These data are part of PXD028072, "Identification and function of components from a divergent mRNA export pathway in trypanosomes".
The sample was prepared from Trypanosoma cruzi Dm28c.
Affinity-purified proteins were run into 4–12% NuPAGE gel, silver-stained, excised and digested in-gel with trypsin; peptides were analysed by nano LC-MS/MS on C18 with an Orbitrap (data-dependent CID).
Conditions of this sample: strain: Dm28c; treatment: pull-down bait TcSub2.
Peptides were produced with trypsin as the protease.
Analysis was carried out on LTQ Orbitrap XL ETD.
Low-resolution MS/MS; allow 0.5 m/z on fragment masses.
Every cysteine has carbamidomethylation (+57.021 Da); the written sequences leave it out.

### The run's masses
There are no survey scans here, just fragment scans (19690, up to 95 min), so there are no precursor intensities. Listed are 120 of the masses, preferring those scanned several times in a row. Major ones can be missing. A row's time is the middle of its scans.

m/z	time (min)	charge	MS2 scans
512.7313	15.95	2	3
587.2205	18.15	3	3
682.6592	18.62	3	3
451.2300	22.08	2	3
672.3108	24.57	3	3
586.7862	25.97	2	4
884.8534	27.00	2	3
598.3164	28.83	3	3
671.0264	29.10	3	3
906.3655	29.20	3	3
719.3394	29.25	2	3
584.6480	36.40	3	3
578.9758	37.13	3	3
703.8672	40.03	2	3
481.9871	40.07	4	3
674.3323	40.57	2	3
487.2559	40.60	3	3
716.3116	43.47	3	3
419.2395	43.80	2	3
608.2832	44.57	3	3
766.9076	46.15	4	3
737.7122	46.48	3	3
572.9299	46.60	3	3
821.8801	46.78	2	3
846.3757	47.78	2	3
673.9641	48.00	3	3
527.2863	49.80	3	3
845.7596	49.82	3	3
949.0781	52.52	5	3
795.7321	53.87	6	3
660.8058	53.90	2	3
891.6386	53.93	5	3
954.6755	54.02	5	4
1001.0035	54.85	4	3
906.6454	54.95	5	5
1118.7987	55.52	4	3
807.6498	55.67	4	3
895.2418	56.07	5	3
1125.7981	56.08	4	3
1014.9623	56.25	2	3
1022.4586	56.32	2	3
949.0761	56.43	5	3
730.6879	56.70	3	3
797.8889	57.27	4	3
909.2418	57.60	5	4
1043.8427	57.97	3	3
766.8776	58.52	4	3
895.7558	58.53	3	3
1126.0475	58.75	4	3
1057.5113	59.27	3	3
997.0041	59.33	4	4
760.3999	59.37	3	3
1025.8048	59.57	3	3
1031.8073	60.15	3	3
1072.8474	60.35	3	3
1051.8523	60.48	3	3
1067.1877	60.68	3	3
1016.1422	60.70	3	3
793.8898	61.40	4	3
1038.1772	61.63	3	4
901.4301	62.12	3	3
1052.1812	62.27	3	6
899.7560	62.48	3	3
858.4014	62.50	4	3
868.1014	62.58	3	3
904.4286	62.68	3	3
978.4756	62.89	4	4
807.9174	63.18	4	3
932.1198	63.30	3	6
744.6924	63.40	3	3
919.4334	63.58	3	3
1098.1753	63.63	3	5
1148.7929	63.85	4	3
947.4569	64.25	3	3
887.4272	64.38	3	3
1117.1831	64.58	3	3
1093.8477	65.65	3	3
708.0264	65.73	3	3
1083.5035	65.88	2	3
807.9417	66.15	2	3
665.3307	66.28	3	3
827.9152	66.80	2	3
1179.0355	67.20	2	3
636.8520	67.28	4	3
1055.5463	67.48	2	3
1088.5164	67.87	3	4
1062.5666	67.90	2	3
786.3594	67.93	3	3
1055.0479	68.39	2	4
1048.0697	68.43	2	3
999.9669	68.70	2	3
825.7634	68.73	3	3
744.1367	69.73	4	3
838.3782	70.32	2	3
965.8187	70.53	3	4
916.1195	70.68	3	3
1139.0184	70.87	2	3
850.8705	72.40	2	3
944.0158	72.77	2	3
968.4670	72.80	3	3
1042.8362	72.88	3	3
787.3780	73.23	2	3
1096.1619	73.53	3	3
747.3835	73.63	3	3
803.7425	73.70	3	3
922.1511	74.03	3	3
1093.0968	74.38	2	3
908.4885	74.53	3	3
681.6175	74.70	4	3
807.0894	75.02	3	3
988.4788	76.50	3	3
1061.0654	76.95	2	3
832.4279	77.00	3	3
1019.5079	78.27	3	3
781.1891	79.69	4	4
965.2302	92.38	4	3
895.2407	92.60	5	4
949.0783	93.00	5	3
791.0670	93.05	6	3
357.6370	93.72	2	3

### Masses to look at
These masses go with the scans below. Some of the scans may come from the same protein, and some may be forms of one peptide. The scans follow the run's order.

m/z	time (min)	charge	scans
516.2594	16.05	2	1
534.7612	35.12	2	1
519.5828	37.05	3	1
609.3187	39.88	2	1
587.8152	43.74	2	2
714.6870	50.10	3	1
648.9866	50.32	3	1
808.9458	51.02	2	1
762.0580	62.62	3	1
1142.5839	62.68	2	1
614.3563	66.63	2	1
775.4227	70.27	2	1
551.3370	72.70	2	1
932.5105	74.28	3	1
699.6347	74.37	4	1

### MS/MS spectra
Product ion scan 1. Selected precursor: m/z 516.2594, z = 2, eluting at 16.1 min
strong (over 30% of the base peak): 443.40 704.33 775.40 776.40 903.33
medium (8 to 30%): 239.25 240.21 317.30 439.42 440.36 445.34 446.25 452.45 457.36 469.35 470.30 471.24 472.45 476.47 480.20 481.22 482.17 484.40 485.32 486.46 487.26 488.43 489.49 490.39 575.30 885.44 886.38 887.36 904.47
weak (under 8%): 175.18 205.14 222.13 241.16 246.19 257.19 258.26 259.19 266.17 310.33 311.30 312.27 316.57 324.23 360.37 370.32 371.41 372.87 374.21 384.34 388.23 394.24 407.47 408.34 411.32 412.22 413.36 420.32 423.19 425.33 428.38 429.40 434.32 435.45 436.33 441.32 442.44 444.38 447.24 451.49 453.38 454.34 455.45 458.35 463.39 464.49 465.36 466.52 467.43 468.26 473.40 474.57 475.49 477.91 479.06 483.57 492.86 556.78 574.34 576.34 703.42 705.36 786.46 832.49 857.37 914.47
Putative IDs:
1) KQAEEEAAR, 0.99
Fragment matches:
mz,ion
175.18,y1
239.25,b2-18
246.19,y2
257.19,b2
317.30,y3
443.40,y8-18^2
446.25,y4
447.24,y4 13C
452.45,y8^2
457.36,b4
575.30,y5
576.34,y5 13C
704.33,y6
705.36,y6 13C
775.40,y7
776.40,y7 13C
786.46,b7
857.37,b8
885.44,y8-18
886.38,y8-17
887.36,y8-17 13C
903.33,y8
904.47,y8 13C

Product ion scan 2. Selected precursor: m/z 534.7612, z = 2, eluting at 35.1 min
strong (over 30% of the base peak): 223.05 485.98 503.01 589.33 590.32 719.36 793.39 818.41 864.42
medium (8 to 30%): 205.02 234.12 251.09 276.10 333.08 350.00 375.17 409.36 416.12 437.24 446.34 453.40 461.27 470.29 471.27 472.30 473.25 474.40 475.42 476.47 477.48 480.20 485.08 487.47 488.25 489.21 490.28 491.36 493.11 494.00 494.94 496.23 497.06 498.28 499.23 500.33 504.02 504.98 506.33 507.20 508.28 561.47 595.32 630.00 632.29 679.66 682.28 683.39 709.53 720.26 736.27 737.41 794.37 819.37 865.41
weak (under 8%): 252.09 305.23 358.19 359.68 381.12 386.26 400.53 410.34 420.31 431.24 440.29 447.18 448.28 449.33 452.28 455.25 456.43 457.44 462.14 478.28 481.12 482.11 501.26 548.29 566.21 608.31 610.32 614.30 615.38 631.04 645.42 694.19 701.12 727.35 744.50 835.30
Putative IDs:
1) GM[Oxidation]AGFGANLSK, 0.99
Fragment matches:
mz,ion
205.02,b2
234.12,y2
276.10,b3
333.08,b4
461.27,y4
480.20,b5
481.12,b5 13C
506.33,y10^2
589.33,y6
590.32,y6 13C
608.31,b7
719.36,y7-17
720.26,y7-17 13C
793.39,y8
794.37,y8 13C
835.30,b9
864.42,y9
865.41,y9 13C

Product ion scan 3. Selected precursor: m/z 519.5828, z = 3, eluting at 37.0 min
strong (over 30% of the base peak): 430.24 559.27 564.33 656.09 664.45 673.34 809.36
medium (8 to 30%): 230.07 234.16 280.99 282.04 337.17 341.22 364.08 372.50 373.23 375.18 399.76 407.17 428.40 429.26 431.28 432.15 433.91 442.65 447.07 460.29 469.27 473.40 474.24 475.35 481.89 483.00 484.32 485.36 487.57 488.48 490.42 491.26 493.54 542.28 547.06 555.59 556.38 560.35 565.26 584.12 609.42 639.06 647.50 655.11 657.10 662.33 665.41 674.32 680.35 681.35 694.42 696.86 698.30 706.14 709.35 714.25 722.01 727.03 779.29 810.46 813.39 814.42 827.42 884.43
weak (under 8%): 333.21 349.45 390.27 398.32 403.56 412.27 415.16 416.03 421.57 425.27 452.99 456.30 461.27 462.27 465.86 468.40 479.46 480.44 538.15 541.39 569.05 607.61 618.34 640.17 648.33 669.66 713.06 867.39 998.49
Putative IDs:
1) NDLHFADANEPVSK, 0.99
Fragment matches:
mz,ion
230.07,b2
234.16,y2
333.21,y3
407.17,b7^2
412.27,y4-18
430.24,y4
431.28,y4 13C
442.65,b8^2
462.27,b4-18
465.86,y9^2
559.27,y5
564.33,b10^2
662.33,b12^2
664.45,y12^2
673.34,y6
674.32,y6 13C
680.35,b6-18
698.30,b6
706.14,b13^2
722.01,y13^2
813.39,b7
867.39,b8-17
884.43,b8
998.49,b9

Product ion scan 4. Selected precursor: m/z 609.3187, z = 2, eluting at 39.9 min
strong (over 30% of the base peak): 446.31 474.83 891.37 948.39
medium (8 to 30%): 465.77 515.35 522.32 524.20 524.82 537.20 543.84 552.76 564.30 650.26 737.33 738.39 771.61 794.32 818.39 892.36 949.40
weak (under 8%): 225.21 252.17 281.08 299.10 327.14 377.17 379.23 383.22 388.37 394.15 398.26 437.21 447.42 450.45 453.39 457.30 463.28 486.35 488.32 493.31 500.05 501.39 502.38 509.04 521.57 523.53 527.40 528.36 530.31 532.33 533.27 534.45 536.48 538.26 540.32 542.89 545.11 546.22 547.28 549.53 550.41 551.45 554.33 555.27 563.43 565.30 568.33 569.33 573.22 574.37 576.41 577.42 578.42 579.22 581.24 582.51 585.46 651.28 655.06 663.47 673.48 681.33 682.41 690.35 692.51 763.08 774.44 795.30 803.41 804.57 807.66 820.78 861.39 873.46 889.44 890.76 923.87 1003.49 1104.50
Putative IDs:
1) IGVGPGSICTTR, 0.99
Fragment matches:
mz,ion
252.17,b3-18
327.14,b4
377.17,y3
446.31,y8^2
463.28,b6-18
465.77,y9-18^2
474.83,y9^2
515.35,y10-18^2
524.20,y10^2
537.20,y4
538.26,y4 13C
543.84,y11-18^2
552.76,y11^2
568.33,b7
650.26,y5
651.28,y5 13C
681.33,b8
737.33,y6
738.39,y6 13C
794.32,y7
795.30,y7 13C
873.46,y8-18
891.37,y8
892.36,y8 13C
948.39,y9
949.40,y9 13C
1104.50,y11

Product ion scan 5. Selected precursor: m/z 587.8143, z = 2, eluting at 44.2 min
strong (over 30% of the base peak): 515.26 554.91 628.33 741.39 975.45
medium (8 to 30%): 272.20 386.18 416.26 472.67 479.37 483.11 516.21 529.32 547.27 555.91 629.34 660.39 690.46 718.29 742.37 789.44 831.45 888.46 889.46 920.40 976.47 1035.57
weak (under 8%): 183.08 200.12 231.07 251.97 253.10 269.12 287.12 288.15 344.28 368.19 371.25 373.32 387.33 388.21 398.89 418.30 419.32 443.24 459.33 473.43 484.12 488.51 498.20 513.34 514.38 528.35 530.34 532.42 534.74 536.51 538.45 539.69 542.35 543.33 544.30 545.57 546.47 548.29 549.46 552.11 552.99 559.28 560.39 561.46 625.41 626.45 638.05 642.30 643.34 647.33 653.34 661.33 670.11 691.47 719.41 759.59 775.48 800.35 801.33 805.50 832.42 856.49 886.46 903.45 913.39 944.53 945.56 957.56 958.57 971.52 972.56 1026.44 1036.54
Putative IDs:
1) AQSFLIENPR, 0.99
Fragment matches:
mz,ion
183.08,b2-17
200.12,b2
269.12,b3-18
272.20,y2
287.12,b3
368.19,y3-18
386.18,y3
387.33,y3 13C
416.26,b4-18
479.37,y8-18^2
498.20,y4-17
515.26,y4
516.21,y4 13C
529.32,b5-18
547.27,b5
548.29,b5 13C
628.33,y5
629.34,y5 13C
642.30,b6-18
643.34,b6-17
660.39,b6
661.33,b6 13C
741.39,y6
742.37,y6 13C
789.44,b7
886.46,b8-17
888.46,y7
889.46,y7 13C
903.45,b8
957.56,y8-18
975.45,y8
976.47,y8 13C

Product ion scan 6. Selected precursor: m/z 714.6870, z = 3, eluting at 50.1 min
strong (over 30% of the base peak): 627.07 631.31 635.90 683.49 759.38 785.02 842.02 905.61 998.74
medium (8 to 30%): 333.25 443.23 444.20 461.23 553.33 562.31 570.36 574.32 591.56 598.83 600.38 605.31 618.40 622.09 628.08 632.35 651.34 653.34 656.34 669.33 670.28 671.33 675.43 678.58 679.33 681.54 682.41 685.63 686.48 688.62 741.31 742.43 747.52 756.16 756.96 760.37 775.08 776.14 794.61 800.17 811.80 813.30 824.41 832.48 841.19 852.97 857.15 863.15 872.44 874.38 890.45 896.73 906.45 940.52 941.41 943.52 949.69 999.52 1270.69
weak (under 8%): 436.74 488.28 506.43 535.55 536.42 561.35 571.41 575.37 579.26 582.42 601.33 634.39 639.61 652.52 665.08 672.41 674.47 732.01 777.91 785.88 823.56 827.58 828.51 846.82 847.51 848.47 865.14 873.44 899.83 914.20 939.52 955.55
Putative IDs:
1) MIMAHQTQEEALQGLQWK, 0.99
Fragment matches:
mz,ion
333.25,y2
436.74,y7^2
443.23,y3-18
444.20,y3-17
461.23,y3
574.32,y4
575.37,y4 13C
600.38,b10^2
631.31,y5
632.35,y5 13C
635.90,b11^2
683.49,b12-18^2
759.38,y6
760.37,y6 13C
785.02,b14^2
813.30,b7
832.48,b15-18^2
872.44,y7
873.44,y7 13C
905.61,b16^2
943.52,y8
949.69,y16^2
998.74,b17^2

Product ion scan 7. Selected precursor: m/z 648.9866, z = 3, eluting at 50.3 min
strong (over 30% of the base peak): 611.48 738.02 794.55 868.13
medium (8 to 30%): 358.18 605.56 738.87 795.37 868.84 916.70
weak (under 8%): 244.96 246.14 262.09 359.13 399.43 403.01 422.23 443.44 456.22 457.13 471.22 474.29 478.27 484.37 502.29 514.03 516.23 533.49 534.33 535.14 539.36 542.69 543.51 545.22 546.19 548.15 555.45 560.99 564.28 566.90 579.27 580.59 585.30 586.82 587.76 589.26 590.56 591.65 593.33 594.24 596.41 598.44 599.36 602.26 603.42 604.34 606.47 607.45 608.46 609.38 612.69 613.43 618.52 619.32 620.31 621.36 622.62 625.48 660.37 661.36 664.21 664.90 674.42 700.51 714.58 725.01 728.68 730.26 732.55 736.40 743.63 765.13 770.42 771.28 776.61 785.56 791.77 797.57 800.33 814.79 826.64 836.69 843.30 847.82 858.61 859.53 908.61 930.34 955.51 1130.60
Putative IDs:
1) LPFLFNEEGTHDGAAAQK, 0.80
2) LPFLFNEESAHDGAAAQK, 0.05
More than one sequence is compatible with the scan.
Fragment matches for the leading candidate:
mz,ion
358.18,b3
545.22,y6
546.19,y6 13C
605.56,y17-18^3
611.48,y17^3
618.52,b5
660.37,y7
661.36,y7 13C
732.55,b6
738.02,y14^2
794.55,y15^2
868.13,y16^2
916.70,y17^2
955.51,y10

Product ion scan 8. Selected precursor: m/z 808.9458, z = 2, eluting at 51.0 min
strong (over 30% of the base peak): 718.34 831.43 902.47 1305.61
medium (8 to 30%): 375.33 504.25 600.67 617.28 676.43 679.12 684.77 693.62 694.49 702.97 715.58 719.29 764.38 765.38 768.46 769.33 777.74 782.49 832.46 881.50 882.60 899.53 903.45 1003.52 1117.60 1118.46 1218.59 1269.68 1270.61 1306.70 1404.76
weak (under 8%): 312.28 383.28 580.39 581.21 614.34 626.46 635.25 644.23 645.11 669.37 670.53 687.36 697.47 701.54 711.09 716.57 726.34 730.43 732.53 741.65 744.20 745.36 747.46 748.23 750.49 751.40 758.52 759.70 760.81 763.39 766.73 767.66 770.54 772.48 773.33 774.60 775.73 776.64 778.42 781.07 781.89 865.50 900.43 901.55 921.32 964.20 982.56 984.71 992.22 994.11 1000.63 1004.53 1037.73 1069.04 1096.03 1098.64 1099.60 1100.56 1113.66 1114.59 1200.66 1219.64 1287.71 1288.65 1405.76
Putative IDs:
1) LVVSTNTAITLEEAR, 0.99
Fragment matches:
mz,ion
312.28,b3
375.33,y3
504.25,y4
614.34,b6
617.28,y5
687.36,a7
702.97,y13^2
718.34,y6
719.29,y6 13C
768.46,b8-18
831.43,y7
832.46,y7 13C
881.50,b9-18
899.53,b9
900.43,b9 13C
902.47,y8
903.45,y8 13C
982.56,b10-18
1000.63,b10
1003.52,y9
1004.53,y9 13C
1099.60,y10-18
1113.66,b11
1114.59,b11 13C
1117.60,y10
1118.46,y10 13C
1200.66,y11-18
1218.59,y11
1219.64,y11 13C
1287.71,y12-18
1288.65,y12-17
1305.61,y12
1306.70,y12 13C
1404.76,y13
1405.76,y13 13C

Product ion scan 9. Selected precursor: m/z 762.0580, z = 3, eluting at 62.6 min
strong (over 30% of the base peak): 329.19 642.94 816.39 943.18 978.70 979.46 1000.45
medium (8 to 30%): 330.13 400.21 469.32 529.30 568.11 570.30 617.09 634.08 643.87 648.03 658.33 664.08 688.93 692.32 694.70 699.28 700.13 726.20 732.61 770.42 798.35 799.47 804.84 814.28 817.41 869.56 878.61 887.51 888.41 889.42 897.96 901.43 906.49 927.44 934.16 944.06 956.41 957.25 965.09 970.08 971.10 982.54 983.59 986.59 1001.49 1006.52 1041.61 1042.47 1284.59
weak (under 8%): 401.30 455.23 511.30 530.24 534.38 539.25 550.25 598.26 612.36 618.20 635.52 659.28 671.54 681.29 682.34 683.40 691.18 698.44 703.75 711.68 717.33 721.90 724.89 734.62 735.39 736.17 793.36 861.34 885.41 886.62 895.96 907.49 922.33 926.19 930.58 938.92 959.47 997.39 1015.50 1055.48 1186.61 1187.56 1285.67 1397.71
Putative IDs:
1) AIAAGADTVMVGNILAGTEEAPGR, 0.99
Fragment matches:
mz,ion
329.19,y3
400.21,y4
401.30,y4 13C
455.23,b6
511.30,y5-18
529.30,y5
530.24,y5 13C
570.30,b7
642.94,y13^2 or b14^2
658.33,y6
659.28,y6 13C
692.32,y14^2
699.28,b15^2
770.42,b9
816.39,y8
817.41,y8 13C
878.61,b19^2
887.51,y9
888.41,y9 13C
901.43,b10
906.49,y18-18^2
934.16,b20-18^2
943.18,b20^2
978.70,b21^2
982.54,b11-18 or y10-18
1000.45,y10 or b11
1055.48,b23^2
1284.59,y13 or b14
1397.71,b15

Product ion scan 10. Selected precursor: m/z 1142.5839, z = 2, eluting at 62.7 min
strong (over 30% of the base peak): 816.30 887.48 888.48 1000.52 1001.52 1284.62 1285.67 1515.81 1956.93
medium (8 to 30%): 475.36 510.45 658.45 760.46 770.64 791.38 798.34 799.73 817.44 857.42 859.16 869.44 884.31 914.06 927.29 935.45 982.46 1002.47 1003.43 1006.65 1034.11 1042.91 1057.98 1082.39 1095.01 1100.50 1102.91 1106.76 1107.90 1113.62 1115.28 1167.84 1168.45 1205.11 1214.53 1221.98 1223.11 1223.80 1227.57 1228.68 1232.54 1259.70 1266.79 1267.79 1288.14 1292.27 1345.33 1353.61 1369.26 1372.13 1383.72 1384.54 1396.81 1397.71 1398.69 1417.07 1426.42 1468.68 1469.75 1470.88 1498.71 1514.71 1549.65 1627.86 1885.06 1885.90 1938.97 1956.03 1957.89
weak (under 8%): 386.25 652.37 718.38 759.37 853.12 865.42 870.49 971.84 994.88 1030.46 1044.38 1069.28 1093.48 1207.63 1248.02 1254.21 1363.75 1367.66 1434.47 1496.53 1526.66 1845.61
Putative IDs:
1) AIAAGADTVMVGNILAGTEEAPGR, 0.99
Fragment matches:
mz,ion
759.37,y7
798.34,y8-18
816.30,y8
817.44,y8 13C
887.48,y9
982.46,b11-18 or y10-18
1000.52,y10 or b11
1113.62,y11
1227.57,y12
1228.68,y12 13C
1284.62,y13
1285.67,y13 13C
1383.72,y14
1384.54,y14 13C
1468.68,b16
1469.75,b16 13C
1514.71,y15
1885.06,b20
1885.90,b20 13C
1938.97,b21-17
1956.03,b21

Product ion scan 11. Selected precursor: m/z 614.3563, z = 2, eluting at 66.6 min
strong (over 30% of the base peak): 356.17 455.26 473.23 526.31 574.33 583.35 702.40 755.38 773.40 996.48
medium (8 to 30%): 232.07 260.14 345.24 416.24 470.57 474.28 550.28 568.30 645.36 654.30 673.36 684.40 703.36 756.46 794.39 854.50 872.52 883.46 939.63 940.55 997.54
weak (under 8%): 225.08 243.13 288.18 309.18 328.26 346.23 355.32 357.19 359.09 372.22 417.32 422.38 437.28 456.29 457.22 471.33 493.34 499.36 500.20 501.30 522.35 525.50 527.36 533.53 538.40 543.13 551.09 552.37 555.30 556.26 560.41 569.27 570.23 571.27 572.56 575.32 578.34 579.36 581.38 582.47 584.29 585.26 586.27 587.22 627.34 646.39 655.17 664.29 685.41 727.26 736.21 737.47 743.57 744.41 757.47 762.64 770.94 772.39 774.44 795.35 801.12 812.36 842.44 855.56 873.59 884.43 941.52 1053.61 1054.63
Putative IDs:
1) [Acetyl]-SLIVAGATGAIGR, 0.99
Fragment matches:
mz,ion
225.08,b2-18
232.07,y2
243.13,b2
345.24,y3
356.17,b3
357.19,b3 13C
416.24,y4
417.32,y4 13C
437.28,b4-18
455.26,b4
473.23,y5
474.28,y5 13C
526.31,b5
527.36,b5 13C
550.28,y12^2
556.26,y6-18
574.33,y6
575.32,y6 13C
583.35,b6
584.29,b6 13C
627.34,y7-18
645.36,y7
646.39,y7 13C
654.30,b7
655.17,b7 13C
684.40,y8-18
702.40,y8
703.36,y8 13C
737.47,b8-18
755.38,b8
756.46,b8 13C
773.40,y9
774.44,y9 13C
794.39,b9-18
795.35,b9-18 13C
812.36,b9
854.50,y10-18
855.56,y10-18 13C
872.52,y10
873.59,y10 13C
883.46,b10
884.43,b10 13C
996.48,b11
997.54,b11 13C
1053.61,b12
1054.63,b12 13C

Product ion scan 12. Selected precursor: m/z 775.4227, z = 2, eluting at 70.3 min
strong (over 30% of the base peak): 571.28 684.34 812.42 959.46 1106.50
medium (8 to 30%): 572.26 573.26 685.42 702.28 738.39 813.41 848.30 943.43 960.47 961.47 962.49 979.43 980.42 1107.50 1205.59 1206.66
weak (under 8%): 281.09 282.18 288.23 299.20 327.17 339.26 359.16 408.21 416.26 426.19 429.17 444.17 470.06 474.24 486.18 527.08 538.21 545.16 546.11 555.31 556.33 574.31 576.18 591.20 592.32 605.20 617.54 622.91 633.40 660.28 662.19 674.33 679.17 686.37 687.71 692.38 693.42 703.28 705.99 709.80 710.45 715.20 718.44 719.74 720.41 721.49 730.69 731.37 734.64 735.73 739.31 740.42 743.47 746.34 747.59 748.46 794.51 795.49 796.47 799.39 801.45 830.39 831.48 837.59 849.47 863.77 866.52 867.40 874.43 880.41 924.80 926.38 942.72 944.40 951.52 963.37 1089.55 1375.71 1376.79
Putative IDs:
1) GSSIVFFQLPDALR, 0.99
Fragment matches:
mz,ion
288.23,y2
327.17,b4-18
359.16,y3
416.26,a5
426.19,b5-18
444.17,b5
474.24,y4
571.28,y5
572.26,y5 13C
591.20,b6
592.32,b6 13C
684.34,y6
685.42,y6 13C
720.41,b7-18
721.49,b7-18 13C
738.39,b7
739.31,b7 13C
812.42,y7
813.41,y7 13C
848.30,b8-18
866.52,b8
867.40,b8 13C
959.46,y8
960.47,y8 13C
979.43,b9
980.42,b9 13C
1089.55,y9-17
1106.50,y9
1107.50,y9 13C
1205.59,y10
1206.66,y10 13C
1375.71,b13
1376.79,b13 13C

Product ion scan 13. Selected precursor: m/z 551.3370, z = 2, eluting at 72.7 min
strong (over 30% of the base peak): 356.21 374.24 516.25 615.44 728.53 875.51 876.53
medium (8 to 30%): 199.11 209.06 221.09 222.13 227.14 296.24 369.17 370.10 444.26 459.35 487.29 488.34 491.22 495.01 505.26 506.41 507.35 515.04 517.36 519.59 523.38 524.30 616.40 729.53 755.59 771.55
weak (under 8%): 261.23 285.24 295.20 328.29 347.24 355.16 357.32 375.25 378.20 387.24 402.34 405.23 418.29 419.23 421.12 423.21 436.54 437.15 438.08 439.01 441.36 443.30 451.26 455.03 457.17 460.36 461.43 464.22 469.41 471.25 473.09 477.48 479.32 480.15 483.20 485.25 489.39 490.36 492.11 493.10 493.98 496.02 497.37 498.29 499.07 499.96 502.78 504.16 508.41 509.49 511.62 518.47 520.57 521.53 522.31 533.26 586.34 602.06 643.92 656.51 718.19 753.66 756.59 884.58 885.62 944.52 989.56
Putative IDs: no confident match

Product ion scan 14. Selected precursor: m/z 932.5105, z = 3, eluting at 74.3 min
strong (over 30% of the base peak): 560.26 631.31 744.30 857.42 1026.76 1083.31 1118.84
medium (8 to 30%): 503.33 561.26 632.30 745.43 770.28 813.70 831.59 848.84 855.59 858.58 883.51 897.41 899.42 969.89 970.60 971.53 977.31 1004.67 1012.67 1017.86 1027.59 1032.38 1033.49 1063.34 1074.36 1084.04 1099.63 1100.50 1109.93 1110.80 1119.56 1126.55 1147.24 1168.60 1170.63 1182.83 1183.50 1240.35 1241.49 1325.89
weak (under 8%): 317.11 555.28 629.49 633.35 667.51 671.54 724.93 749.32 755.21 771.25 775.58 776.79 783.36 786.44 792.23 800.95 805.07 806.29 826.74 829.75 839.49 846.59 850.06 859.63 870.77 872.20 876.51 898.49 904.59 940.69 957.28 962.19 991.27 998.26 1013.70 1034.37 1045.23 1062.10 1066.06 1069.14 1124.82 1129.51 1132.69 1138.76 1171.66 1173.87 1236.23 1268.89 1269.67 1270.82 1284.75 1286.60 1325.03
Putative IDs:
1) TNKVDIVAGNIATGEAAAELILAGADGLK, 0.99
Fragment matches:
mz,ion
317.11,y3
503.33,y5
560.26,y6
561.26,y6 13C
631.31,y7
632.30,y7 13C
744.30,y8
745.43,y8 13C
770.28,b7
771.25,b7 13C
813.70,b17^2
839.49,y9-18
848.84,b18^2
857.42,y9
858.58,y9 13C
969.89,b20^2
970.60,y10
971.53,y10 13C
1004.67,y22-18^2
1012.67,b10
1026.76,b21^2
1063.34,y23^2
1083.31,b22^2
1099.63,y11
1100.50,y11 13C
1118.84,b23^2
1119.56,y24^2
1147.24,b24^2
1170.63,y12
1171.66,y12 13C
1182.83,b25^2
1240.35,b26^2

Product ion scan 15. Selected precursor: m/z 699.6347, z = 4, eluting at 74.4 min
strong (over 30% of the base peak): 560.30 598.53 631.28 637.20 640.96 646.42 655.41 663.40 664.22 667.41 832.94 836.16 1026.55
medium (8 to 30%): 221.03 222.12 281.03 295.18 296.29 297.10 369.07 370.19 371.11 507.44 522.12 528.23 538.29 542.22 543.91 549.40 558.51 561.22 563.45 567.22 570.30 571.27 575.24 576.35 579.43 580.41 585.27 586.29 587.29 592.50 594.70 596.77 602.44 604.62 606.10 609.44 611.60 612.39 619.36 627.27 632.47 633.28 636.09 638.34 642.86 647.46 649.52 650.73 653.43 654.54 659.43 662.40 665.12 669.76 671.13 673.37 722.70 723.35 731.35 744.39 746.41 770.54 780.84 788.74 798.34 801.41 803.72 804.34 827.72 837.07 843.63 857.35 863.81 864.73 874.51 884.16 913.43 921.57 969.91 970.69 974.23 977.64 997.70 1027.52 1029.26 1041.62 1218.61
The same neutral mass as scan 14, at another charge and at about the same time. The peaks in common include that scan's b7, b21^2, y6, y7, y8, y9 and y10.
Putative IDs:
1) TNKVDIVAGNIATGEAAAELILAGADGLK, 0.99
Fragment matches:
mz,ion
560.30,y6
561.22,y6 13C
563.45,b11^2
631.28,y7
632.47,y7 13C
649.52,b13^2
744.39,y8
770.54,b7
836.16,y18^2
857.35,y9
913.43,b19^2
970.69,y10
1026.55,b21^2

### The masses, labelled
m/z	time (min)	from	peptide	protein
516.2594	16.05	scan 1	KQAEEEAAR	DUF7759 domain-containing protein (A0A7J6Y0V0)
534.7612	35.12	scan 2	GM[Oxidation]AGFGANLSK	GMPR
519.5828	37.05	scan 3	NDLHFADANEPVSK	GMPR
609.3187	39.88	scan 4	IGVGPGSICTTR	GMPR
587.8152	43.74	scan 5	AQSFLIENPR	GMPR
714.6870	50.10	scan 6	MIMAHQTQEEALQGLQWK	GMPR
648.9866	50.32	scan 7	LPFLFNEEGTHDGAAAQK (uncertain)	-
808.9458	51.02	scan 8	LVVSTNTAITLEEAR	GMPR
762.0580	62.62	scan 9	AIAAGADTVMVGNILAGTEEAPGR	GMPR
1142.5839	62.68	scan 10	AIAAGADTVMVGNILAGTEEAPGR	GMPR
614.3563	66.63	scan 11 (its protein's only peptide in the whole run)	[Acetyl]-SLIVAGATGAIGR	NAD(P)-binding domain-containing protein (V5BTJ4) (rests on one peptide)
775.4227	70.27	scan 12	GSSIVFFQLPDALR	Small nuclear ribonucleoprotein Sm D3 (Q4DX43)
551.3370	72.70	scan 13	unassigned	-
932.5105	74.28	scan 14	TNKVDIVAGNIATGEAAAELILAGADGLK	GMPR
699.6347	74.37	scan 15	TNKVDIVAGNIATGEAAAELILAGADGLK	GMPR

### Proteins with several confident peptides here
- Scans 2, 3, 4, 5, 6, 8, 9, 10, 14 and 15: 8 peptides of GMP reductase (GMPR, V5BAV1). These scans cover residues 94-121, 148-161, 169-183, 281-321, 363-386 and 400-410 of its 491 residues.